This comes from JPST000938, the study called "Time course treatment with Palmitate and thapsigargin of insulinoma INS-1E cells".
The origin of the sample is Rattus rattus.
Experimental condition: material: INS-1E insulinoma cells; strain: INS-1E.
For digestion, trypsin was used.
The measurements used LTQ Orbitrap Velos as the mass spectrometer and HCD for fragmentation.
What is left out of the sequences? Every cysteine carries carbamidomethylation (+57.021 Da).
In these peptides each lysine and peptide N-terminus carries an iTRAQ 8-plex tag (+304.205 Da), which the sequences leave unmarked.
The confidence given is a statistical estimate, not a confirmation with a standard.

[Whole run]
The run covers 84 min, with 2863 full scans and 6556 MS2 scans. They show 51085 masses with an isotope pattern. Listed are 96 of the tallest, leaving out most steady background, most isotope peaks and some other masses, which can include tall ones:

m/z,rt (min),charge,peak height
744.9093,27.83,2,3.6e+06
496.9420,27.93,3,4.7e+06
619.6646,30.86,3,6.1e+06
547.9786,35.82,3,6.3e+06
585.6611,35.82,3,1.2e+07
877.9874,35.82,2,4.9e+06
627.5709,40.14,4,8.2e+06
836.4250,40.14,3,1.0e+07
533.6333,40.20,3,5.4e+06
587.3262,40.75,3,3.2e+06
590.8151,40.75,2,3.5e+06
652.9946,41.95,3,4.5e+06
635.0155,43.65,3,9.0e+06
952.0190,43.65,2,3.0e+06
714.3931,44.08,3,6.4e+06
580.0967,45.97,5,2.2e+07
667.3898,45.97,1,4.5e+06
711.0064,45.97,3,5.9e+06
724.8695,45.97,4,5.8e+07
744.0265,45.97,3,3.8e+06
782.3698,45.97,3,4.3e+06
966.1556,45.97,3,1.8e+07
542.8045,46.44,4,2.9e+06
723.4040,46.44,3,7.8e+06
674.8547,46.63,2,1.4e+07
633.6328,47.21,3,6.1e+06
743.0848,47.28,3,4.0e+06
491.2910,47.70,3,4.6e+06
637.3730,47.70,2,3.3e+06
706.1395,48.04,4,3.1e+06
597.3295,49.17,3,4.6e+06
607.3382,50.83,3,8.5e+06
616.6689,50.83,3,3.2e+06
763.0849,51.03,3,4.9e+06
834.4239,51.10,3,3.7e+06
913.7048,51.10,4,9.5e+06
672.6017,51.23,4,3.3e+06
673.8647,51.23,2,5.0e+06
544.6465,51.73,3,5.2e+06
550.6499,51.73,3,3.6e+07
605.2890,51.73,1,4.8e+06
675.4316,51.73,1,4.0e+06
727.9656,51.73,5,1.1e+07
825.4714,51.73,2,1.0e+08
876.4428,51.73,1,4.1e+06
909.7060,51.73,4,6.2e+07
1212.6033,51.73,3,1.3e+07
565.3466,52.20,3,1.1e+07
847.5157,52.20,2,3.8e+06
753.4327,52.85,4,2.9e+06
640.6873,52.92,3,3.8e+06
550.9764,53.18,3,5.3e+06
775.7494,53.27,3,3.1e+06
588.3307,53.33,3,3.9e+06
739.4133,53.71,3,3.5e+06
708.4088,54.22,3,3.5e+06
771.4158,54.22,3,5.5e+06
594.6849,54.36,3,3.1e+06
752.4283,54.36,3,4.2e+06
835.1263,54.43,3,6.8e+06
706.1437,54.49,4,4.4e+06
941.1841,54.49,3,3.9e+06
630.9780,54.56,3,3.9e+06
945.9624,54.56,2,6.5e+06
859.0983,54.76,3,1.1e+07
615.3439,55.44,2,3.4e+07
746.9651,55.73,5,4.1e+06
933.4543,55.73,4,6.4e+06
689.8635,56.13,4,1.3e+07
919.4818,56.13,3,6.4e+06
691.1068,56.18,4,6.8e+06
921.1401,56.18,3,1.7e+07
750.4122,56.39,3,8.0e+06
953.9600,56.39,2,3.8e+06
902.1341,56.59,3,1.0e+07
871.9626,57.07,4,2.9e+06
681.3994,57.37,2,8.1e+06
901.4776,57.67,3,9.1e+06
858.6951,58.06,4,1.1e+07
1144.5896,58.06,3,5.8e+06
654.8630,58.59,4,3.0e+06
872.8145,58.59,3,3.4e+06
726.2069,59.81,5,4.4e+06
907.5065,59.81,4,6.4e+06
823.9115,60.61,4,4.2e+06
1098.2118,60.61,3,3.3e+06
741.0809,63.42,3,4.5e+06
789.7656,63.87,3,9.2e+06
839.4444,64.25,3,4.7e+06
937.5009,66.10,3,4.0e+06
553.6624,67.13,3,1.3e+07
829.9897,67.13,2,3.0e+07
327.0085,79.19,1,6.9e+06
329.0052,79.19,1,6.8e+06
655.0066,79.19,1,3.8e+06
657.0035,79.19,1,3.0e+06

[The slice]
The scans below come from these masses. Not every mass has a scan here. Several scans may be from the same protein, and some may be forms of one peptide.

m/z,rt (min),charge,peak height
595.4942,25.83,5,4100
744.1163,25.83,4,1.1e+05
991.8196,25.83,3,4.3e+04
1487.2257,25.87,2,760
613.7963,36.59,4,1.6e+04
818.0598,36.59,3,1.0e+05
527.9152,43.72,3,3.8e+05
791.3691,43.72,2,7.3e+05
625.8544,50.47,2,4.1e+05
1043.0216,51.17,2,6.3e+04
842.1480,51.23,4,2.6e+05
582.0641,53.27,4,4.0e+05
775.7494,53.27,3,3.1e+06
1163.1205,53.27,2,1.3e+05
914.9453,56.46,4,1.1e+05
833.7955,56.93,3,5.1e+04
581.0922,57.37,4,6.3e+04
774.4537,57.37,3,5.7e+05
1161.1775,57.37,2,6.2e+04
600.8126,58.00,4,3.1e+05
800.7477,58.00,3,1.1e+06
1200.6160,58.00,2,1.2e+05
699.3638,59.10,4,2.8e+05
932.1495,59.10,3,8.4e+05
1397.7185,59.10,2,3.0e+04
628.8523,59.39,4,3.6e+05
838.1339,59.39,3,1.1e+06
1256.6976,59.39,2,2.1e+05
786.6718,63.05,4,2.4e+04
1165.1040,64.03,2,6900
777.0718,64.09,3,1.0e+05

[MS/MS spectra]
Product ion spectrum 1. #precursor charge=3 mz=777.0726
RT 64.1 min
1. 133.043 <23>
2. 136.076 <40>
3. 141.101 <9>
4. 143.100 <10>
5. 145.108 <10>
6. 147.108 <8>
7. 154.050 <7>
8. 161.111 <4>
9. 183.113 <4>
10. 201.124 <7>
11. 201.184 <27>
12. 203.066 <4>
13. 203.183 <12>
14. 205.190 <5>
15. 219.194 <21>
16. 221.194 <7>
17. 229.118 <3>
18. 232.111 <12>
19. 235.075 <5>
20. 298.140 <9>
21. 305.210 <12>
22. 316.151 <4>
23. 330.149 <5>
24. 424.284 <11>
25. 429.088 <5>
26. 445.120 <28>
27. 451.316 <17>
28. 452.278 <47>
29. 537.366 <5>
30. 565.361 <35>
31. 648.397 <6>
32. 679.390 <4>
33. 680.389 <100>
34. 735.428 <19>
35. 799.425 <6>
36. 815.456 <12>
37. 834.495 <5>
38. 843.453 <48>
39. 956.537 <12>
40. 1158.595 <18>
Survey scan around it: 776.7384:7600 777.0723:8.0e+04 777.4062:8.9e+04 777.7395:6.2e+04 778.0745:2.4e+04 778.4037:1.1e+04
Peptide: FLDYLSDLCVSM(+15.99)NK - secure
Protein: Inositol 1,4,5-trisphosphate-gated calcium channel ITPR1 (Itpr1, P29994, Rattus norvegicus)
What each peak is: 133.043 (imm C(cam)), 136.076 (imm Y), 183.113 (LS-H2O internal), 201.124 (LS internal), 203.066 (SD internal), 229.118 (LD internal), 235.075 (SM(+15.99) internal), 298.140 (LSD-H2O internal), 305.210 (cleaved tag), 316.151 (LSD internal), 424.284 (a1), 451.316 (y1), 452.278 (b1), 537.366 (a2), 565.361 (b2), 648.397 (y3-CH4SO), 680.389 (b3), 735.428 (y4-CH4SO), 799.425 (y4), 815.456 (a4), 834.495 (y5-CH4SO), 843.453 (b4), 956.537 (b5), 1158.595 (b7)

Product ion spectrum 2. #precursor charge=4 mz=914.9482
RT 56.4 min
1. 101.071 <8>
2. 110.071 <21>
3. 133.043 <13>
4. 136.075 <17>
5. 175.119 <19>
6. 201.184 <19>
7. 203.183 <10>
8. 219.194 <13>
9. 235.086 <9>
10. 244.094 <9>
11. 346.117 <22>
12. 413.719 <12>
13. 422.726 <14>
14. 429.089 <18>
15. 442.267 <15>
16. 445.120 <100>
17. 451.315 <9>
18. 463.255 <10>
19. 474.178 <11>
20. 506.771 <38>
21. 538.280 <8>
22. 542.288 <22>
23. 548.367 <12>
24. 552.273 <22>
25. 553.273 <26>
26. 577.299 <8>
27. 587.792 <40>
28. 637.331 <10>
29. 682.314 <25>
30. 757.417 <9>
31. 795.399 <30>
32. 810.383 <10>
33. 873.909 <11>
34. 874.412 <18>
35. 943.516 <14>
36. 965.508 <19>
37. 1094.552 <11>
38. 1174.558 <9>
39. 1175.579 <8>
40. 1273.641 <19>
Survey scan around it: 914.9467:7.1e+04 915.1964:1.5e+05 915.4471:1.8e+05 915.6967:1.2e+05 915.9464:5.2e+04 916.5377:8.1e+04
Peptide: HLSDSVCAVCGQQIFVDVNEEGIIENTYR - secure
Protein: Ring finger protein 121 (Rnf121, A0A8I6AJW1, Rattus norvegicus)
What each peak is: 101.071 (imm Q), 110.071 (imm H), 133.043 (imm C(cam)), 136.075 (imm Y), 175.119 (y1), 244.094 (NE internal), 346.117 (CGQ internal), 413.719 (b5-H2O++), 422.726 (b5++), 442.267 (b1), 463.255 (b6-H2O++), 474.178 (CGQQ internal), 552.273 (b7++), 553.273 (y4), 587.792 (b8++), 637.331 (b9++), 682.314 (y5), 757.417 (b4), 795.399 (y6), 873.909 (b13++), 874.412 (b13++ isotope), 943.516 (b6), 965.508 (y8), 1094.552 (y9), 1174.558 (b8), 1175.579 (b8 isotope), 1273.641 (b9)

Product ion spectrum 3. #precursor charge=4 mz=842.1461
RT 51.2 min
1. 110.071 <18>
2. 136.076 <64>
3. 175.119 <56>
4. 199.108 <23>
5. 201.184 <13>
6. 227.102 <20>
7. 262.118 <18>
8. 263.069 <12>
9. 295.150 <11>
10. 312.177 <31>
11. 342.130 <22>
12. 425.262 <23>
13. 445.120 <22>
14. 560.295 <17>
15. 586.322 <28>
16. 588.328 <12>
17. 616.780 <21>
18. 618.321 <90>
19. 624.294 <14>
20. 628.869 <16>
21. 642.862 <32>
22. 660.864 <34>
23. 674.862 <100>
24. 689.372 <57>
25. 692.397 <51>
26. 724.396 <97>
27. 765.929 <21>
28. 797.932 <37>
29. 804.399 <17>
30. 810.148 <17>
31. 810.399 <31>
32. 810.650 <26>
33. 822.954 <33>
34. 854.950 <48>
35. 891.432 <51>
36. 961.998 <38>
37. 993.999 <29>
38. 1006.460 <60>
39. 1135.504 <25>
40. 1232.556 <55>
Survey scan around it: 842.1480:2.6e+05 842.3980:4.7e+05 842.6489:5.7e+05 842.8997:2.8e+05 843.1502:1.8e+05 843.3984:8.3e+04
Peptide: GM(+15.99)DIERVNIVFNYDM(+15.99)PEDSDTYLHR - secure
Protein: ATP-dependent RNA helicase DDX39A (Ddx39a, Q5U216, Rattus norvegicus)
What each peak is: 110.071 (imm H), 136.076 (imm Y), 175.119 (y1), 199.108 (PE-CO internal), 227.102 (PE internal), 262.118 (FN internal), 263.069 (M(+15.99)D internal), 295.150 (y2-NH3), 312.177 (y2), 342.130 (PED internal), 425.262 (y3), 560.295 (b3-CH4SO), 588.328 (y4), 616.780 (y10++), 618.321 (b8++), 624.294 (b3), 674.862 (b9++), 689.372 (y5), 724.396 (b10++), 797.932 (b11++), 804.399 (y6), 854.950 (b12++), 891.432 (y7), 993.999 (b14++), 1006.460 (y8), 1135.504 (y9), 1232.556 (y10)

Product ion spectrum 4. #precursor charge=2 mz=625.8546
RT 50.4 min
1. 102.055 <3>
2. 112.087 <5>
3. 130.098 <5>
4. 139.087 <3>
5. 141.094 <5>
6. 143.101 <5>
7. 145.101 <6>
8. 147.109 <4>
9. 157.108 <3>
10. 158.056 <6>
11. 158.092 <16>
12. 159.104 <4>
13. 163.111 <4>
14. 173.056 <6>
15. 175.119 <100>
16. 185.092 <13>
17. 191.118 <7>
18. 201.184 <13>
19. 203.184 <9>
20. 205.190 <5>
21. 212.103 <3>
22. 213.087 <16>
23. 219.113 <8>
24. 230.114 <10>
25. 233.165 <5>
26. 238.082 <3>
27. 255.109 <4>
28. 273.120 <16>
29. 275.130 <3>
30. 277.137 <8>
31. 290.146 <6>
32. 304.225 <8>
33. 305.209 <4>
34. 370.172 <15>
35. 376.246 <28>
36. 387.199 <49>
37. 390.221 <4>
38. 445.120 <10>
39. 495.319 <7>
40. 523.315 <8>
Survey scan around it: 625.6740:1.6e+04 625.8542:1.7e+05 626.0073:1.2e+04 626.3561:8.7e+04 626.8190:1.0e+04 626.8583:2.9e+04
Peptide: AFLLDPDR - secure
Protein: Protein HGH1 homolog (Hgh1, Q6AY79, Rattus norvegicus)
What each peak is: 112.087 (imm R-NH3), 157.108 (y1-H2O), 158.092 (y1-NH3), 175.119 (y1), 185.092 (DP-CO internal), 213.087 (DP internal), 273.120 (y2-NH3), 290.146 (y2), 305.209 (cleaved tag), 370.172 (y3-NH3), 376.246 (b1), 387.199 (y3), 495.319 (a2), 523.315 (b2)

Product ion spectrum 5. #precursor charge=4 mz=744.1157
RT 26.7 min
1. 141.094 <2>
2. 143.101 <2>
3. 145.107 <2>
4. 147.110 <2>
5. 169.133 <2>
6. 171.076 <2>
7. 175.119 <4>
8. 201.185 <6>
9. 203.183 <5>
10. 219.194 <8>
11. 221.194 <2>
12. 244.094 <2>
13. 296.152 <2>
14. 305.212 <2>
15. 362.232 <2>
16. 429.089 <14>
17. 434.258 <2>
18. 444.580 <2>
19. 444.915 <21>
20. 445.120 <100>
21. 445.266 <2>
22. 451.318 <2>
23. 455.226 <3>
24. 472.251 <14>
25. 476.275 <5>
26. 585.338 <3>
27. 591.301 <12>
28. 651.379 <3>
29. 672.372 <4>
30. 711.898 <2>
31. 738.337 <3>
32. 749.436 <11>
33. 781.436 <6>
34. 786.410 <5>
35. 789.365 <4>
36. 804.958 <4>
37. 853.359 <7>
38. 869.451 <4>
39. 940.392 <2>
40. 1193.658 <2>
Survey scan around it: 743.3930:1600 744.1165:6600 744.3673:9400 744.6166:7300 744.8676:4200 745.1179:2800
Peptide: GNDM(+15.99)DSTQDQPVKM(+15.99)NSLPAER - secure
Protein: Glycylpeptide N-tetradecanoyltransferase 1 (Nmt1, Q8K1Q0, Rattus norvegicus)
What each peak is: 175.119 (y1), 305.212 (cleaved tag), 362.232 (b1), 455.226 (y4-NH3), 472.251 (y4), 476.275 (b2), 585.338 (y5), 591.301 (b3), 672.372 (y6), 738.337 (b4), 749.436 (y11-CH4SO++), 781.436 (y11++), 786.410 (y7), 789.365 (b5-CH4SO), 853.359 (b5), 869.451 (y8-CH4SO), 940.392 (b6)

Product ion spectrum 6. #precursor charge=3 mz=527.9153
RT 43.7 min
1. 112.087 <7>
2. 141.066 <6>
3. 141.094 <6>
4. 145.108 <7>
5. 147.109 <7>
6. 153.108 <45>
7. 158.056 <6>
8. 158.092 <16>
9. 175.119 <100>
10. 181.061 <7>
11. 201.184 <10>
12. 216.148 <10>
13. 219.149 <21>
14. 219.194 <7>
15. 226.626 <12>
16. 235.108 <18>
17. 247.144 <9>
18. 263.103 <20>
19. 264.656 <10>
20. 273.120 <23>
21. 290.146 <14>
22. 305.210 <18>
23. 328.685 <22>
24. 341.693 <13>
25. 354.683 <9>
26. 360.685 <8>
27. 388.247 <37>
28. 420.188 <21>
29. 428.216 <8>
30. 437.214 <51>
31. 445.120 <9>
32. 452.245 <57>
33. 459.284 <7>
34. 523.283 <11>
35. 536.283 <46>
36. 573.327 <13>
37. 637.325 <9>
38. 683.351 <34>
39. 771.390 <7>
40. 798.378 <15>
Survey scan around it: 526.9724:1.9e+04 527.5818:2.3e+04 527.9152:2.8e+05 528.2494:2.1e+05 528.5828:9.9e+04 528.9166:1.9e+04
Peptide: M(+15.99)ANM(+15.99)DFVFDR - secure
Protein: Cap-specific mRNA (nucleoside-2'-O-)-methyltransferase 1 (Cmtr1, Q5U2Z5, Rattus norvegicus)
What each peak is: 112.087 (imm R-NH3), 158.092 (y1-NH3), 175.119 (y1), 219.149 (FV-CO internal), 235.108 (DF-CO internal), 247.144 (FV internal), 263.103 (DF internal), 273.120 (y2-NH3), 290.146 (y2), 305.210 (cleaved tag), 420.188 (y3-NH3), 437.214 (y3), 452.245 (b1), 459.284 (b2-CH4SO), 523.283 (b2), 536.283 (y4), 573.327 (b3-CH4SO), 637.325 (b3), 683.351 (y5), 798.378 (y6)

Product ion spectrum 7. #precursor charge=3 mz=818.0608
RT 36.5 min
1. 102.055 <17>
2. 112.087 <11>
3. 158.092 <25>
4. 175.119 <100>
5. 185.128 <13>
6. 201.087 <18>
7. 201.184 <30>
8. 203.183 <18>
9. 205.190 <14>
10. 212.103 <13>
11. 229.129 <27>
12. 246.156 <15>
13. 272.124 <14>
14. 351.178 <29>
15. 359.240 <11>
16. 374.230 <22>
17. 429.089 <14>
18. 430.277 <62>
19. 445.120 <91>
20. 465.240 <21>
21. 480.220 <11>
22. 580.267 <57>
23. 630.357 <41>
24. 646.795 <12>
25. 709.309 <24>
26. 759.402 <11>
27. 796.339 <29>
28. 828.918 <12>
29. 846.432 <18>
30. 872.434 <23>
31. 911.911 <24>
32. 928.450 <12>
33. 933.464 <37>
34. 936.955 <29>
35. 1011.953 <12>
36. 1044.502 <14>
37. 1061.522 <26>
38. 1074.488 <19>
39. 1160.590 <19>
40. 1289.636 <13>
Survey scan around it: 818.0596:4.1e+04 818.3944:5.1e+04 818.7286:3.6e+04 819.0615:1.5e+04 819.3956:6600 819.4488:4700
Peptide: CDESPNREVQSSEAEALAR - secure
Protein: DIRAS family GTPase 2 (Diras2, A0A8I5ZKR8, Rattus norvegicus)
What each peak is: 102.055 (imm E), 112.087 (imm R-NH3), 158.092 (y1-NH3), 175.119 (y1), 185.128 (AL internal), 201.087 (EA internal), 212.103 (PN internal), 229.129 (y2-NH3), 246.156 (y2), 272.124 (AEA internal), 359.240 (y3), 430.277 (y4), 465.240 (b1), 580.267 (b2), 630.357 (y6), 646.795 (b8++), 709.309 (b3), 759.402 (y7), 796.339 (b4), 828.918 (y15++), 846.432 (y8), 872.434 (y16++), 911.911 (b13++), 928.450 (y17-NH3++), 933.464 (y9), 936.955 (y17++), 1011.953 (b15++), 1044.502 (y10-NH3), 1061.522 (y10), 1160.590 (y11), 1289.636 (y12)

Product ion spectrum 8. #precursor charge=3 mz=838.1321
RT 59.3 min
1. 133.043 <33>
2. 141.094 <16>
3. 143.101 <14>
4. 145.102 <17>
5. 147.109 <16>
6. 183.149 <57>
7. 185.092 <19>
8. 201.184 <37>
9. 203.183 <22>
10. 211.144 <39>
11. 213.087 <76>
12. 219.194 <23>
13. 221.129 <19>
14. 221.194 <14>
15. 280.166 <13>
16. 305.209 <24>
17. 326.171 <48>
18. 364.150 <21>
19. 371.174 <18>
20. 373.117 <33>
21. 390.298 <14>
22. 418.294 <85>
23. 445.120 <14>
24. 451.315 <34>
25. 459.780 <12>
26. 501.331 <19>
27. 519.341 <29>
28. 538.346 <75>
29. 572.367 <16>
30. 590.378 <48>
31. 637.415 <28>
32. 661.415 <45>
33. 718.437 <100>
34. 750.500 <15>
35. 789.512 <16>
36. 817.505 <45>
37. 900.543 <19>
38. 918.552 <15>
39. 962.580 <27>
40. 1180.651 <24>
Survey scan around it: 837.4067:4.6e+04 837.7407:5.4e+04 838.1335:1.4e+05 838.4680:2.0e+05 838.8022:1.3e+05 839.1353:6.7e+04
Peptide: ITAAGVTFDPLCPDLVSK - secure
Protein: Protein-glucosylgalactosylhydroxylysine glucosidase (Pgghg, A6HXL9, Rattus norvegicus)
What each peak is: 133.043 (imm C(cam)), 183.149 (PL-CO internal), 185.092 (DP-CO internal), 211.144 (PL internal), 213.087 (DP internal), 305.209 (cleaved tag), 326.171 (DPL internal), 364.150 (TFD internal), 371.174 (PLC internal), 373.117 (CPD internal), 390.298 (a1), 418.294 (b1), 451.315 (y1), 501.331 (b2-H2O), 519.341 (b2), 538.346 (y2), 572.367 (b3-H2O), 590.378 (b3), 637.415 (y3), 661.415 (b4), 718.437 (b5), 750.500 (y4), 789.512 (a6), 817.505 (b6), 900.543 (b7-H2O), 918.552 (b7), 962.580 (y6), 1180.651 (b9)

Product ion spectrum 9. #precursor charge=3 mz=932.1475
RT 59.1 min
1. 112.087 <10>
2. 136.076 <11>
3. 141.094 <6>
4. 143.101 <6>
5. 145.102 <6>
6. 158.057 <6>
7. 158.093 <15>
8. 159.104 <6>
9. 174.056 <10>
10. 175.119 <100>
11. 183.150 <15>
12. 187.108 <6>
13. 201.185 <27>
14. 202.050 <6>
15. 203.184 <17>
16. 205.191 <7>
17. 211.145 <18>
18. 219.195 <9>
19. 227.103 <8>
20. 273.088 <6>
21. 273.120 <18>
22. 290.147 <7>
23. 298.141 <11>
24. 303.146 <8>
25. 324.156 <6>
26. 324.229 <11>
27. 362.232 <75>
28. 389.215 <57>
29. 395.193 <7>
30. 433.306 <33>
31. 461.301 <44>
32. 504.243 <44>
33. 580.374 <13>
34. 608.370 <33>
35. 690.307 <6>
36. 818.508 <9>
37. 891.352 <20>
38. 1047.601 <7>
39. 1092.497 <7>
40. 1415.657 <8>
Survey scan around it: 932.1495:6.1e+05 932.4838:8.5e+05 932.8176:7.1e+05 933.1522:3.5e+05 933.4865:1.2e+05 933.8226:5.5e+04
Peptide: GVFPLLYREPPEAIW(+31.99)ADDVDR - probable
Protein: Pyruvate kinase PKLR (Pklr, P12928, Rattus norvegicus)
What each peak is: 112.087 (imm R-NH3), 136.076 (imm Y), 158.093 (y1-NH3), 175.119 (y1), 183.150 (PL-CO internal), 211.145 (PL internal), 227.103 (EP internal), 273.120 (y2-NH3), 290.147 (y2), 298.141 (PEA internal), 324.156 (EPP internal), 324.229 (PLL internal), 362.232 (b1), 389.215 (y3), 395.193 (PPEA internal), 433.306 (a2), 461.301 (b2), 504.243 (y4), 580.374 (a3), 608.370 (b3), 690.307 (y6), 818.508 (b5), 891.352 (y7-NH3), 1092.497 (y9), 1415.657 (y12)

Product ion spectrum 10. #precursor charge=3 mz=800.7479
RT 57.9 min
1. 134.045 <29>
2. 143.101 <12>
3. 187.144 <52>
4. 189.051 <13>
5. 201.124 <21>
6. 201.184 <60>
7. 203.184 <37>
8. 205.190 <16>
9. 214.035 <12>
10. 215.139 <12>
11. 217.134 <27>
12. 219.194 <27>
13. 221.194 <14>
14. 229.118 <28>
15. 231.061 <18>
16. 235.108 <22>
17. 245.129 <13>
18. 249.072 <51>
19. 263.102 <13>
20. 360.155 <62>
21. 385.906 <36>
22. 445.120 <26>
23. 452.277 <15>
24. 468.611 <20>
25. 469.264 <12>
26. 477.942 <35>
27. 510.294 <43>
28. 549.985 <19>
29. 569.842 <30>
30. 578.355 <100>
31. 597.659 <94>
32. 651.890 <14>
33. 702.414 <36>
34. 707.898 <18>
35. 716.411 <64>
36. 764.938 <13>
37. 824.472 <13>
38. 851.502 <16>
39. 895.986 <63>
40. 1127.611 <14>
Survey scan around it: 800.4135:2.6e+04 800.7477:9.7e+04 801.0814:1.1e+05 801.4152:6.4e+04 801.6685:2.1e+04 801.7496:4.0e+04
Peptide: FRKDFEPFDFTLDD - secure
Protein: CWF19-like protein 1 (Cwf19l1, A6JHE9, Rattus norvegicus)
What each peak is: 134.045 (y1), 231.061 (y2-H2O), 249.072 (y2), 360.155 (PFD internal), 452.277 (b1), 569.842 (b4-NH3++), 578.355 (b4++), 651.890 (b5++), 707.898 (b6-NH3++), 716.411 (b6++), 764.938 (b7++), 851.502 (RKDF internal), 895.986 (b9++)

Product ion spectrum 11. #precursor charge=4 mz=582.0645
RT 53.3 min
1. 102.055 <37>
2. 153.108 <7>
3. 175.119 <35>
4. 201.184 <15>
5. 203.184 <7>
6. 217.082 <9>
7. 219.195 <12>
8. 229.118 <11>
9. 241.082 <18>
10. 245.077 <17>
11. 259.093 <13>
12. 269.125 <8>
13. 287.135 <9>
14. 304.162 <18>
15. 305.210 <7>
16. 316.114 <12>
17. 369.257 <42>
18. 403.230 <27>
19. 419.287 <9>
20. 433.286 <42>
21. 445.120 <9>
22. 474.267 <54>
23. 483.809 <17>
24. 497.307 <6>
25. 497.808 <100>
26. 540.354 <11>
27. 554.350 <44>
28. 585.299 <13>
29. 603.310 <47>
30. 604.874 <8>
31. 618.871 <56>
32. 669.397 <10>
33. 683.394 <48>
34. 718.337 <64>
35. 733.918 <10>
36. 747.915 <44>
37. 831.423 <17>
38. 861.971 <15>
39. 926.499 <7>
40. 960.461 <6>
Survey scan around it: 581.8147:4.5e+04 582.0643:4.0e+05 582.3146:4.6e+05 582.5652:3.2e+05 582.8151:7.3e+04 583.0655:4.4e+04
Peptide: KQELEEELDEAVER - secure
Protein: Neuroendocrine convertase 2 (Pcsk2, P28841, Rattus norvegicus)
What each peak is: 102.055 (imm E), 175.119 (y1), 217.082 (DE-CO internal), 229.118 (LD internal), 241.082 (EE-H2O internal), 245.077 (DE internal), 259.093 (EE internal), 287.135 (y2-NH3), 304.162 (y2), 305.210 (cleaved tag), 316.114 (DEA internal), 369.257 (b1++), 403.230 (y3), 433.286 (b2++), 474.267 (y4), 497.808 (b3++), 554.350 (b4++), 585.299 (y5-H2O), 603.310 (y5), 618.871 (b5++), 683.394 (b6++), 718.337 (y6), 747.915 (b7++), 831.423 (y7), 861.971 (b9++), 926.499 (b10++), 960.461 (y8)

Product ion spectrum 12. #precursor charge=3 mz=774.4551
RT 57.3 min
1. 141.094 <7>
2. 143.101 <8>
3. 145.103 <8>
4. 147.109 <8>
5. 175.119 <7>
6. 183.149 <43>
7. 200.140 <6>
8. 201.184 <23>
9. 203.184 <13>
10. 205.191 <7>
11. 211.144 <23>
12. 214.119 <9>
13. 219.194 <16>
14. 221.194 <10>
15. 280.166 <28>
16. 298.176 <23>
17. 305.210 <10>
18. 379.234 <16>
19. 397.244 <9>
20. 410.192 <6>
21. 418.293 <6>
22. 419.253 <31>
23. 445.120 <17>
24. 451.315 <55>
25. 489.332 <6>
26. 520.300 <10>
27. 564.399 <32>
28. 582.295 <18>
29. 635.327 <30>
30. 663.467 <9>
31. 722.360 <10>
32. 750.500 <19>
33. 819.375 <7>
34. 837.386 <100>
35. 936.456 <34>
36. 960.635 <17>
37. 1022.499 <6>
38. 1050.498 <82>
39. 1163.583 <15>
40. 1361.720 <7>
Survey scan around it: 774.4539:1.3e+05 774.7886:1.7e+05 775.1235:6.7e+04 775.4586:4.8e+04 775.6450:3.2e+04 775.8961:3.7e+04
Peptide: NTDSDVNLVVPLSVIK - secure
Protein: Cap-specific mRNA (nucleoside-2'-O-)-methyltransferase 1 (Cmtr1, Q5U2Z5, Rattus norvegicus)
What each peak is: 183.149 (PL-CO internal), 211.144 (PL internal), 214.119 (VN internal), 280.166 (PLS-H2O internal), 298.176 (PLS internal), 305.210 (cleaved tag), 397.244 (VPLS internal), 419.253 (b1), 451.315 (y1), 520.300 (b2), 564.399 (y2), 635.327 (b3), 663.467 (y3), 722.360 (b4), 750.500 (y4), 819.375 (b5-H2O), 837.386 (b5), 936.456 (b6), 960.635 (y6), 1022.499 (a7), 1050.498 (b7), 1163.583 (b8), 1361.720 (b10)

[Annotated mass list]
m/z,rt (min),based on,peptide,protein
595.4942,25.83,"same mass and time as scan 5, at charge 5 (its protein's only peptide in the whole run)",GNDM(+15.99)DSTQDQPVKM(+15.99)NSLPAER,Nmt1 (rests on one peptide)
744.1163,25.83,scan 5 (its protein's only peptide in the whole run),GNDM(+15.99)DSTQDQPVKM(+15.99)NSLPAER,Nmt1 (rests on one peptide)
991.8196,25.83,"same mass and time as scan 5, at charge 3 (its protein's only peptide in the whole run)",GNDM(+15.99)DSTQDQPVKM(+15.99)NSLPAER,Nmt1 (rests on one peptide)
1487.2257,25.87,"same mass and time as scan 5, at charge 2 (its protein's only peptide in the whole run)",GNDM(+15.99)DSTQDQPVKM(+15.99)NSLPAER,Nmt1 (rests on one peptide)
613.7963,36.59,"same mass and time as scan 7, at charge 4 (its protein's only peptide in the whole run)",CDESPNREVQSSEAEALAR,Diras2 (rests on one peptide)
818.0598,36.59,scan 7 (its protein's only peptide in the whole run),CDESPNREVQSSEAEALAR,Diras2 (rests on one peptide)
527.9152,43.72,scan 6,M(+15.99)ANM(+15.99)DFVFDR,Cmtr1
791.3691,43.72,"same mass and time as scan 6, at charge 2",M(+15.99)ANM(+15.99)DFVFDR,Cmtr1
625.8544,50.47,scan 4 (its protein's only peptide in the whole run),AFLLDPDR,Hgh1 (rests on one peptide)
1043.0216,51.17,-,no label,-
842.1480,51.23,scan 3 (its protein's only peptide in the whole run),GM(+15.99)DIERVNIVFNYDM(+15.99)PEDSDTYLHR,Ddx39a (rests on one peptide)
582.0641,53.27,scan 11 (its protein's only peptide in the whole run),KQELEEELDEAVER,Pcsk2 (rests on one peptide)
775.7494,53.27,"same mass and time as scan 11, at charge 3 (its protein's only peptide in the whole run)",KQELEEELDEAVER,Pcsk2 (rests on one peptide)
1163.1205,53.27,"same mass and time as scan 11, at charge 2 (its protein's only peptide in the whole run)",KQELEEELDEAVER,Pcsk2 (rests on one peptide)
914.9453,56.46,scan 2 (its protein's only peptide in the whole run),HLSDSVCAVCGQQIFVDVNEEGIIENTYR,Rnf121 (rests on one peptide)
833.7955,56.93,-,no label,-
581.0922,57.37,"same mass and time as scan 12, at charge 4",NTDSDVNLVVPLSVIK,Cmtr1
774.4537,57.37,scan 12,NTDSDVNLVVPLSVIK,Cmtr1
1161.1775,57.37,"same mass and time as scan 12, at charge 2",NTDSDVNLVVPLSVIK,Cmtr1
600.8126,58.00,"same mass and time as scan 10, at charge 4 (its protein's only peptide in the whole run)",FRKDFEPFDFTLDD,Cwf19l1 (rests on one peptide)
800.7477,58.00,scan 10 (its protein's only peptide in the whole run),FRKDFEPFDFTLDD,Cwf19l1 (rests on one peptide)
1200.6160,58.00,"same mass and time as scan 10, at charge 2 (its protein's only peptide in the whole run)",FRKDFEPFDFTLDD,Cwf19l1 (rests on one peptide)
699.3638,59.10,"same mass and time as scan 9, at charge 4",GVFPLLYREPPEAIW(+31.99)ADDVDR,Pklr
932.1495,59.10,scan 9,GVFPLLYREPPEAIW(+31.99)ADDVDR,Pklr
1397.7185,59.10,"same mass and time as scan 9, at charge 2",GVFPLLYREPPEAIW(+31.99)ADDVDR,Pklr
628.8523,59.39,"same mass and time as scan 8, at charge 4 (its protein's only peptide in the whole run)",ITAAGVTFDPLCPDLVSK,Pgghg (rests on one peptide)
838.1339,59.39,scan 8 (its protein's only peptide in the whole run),ITAAGVTFDPLCPDLVSK,Pgghg (rests on one peptide)
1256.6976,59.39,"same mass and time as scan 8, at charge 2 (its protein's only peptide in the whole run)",ITAAGVTFDPLCPDLVSK,Pgghg (rests on one peptide)
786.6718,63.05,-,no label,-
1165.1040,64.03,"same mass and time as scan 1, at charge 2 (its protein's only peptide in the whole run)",FLDYLSDLCVSM(+15.99)NK,Itpr1 (rests on one peptide)
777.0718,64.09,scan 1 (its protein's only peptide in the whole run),FLDYLSDLCVSM(+15.99)NK,Itpr1 (rests on one peptide)

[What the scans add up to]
- Scans 6 and 12: 2 peptides of Cap-specific mRNA (nucleoside-2'-O-)-methyltransferase 1 (Cmtr1, Q5U2Z5, Rattus norvegicus). These scans cover residues 239-248 and 471-486 of its 837 residues.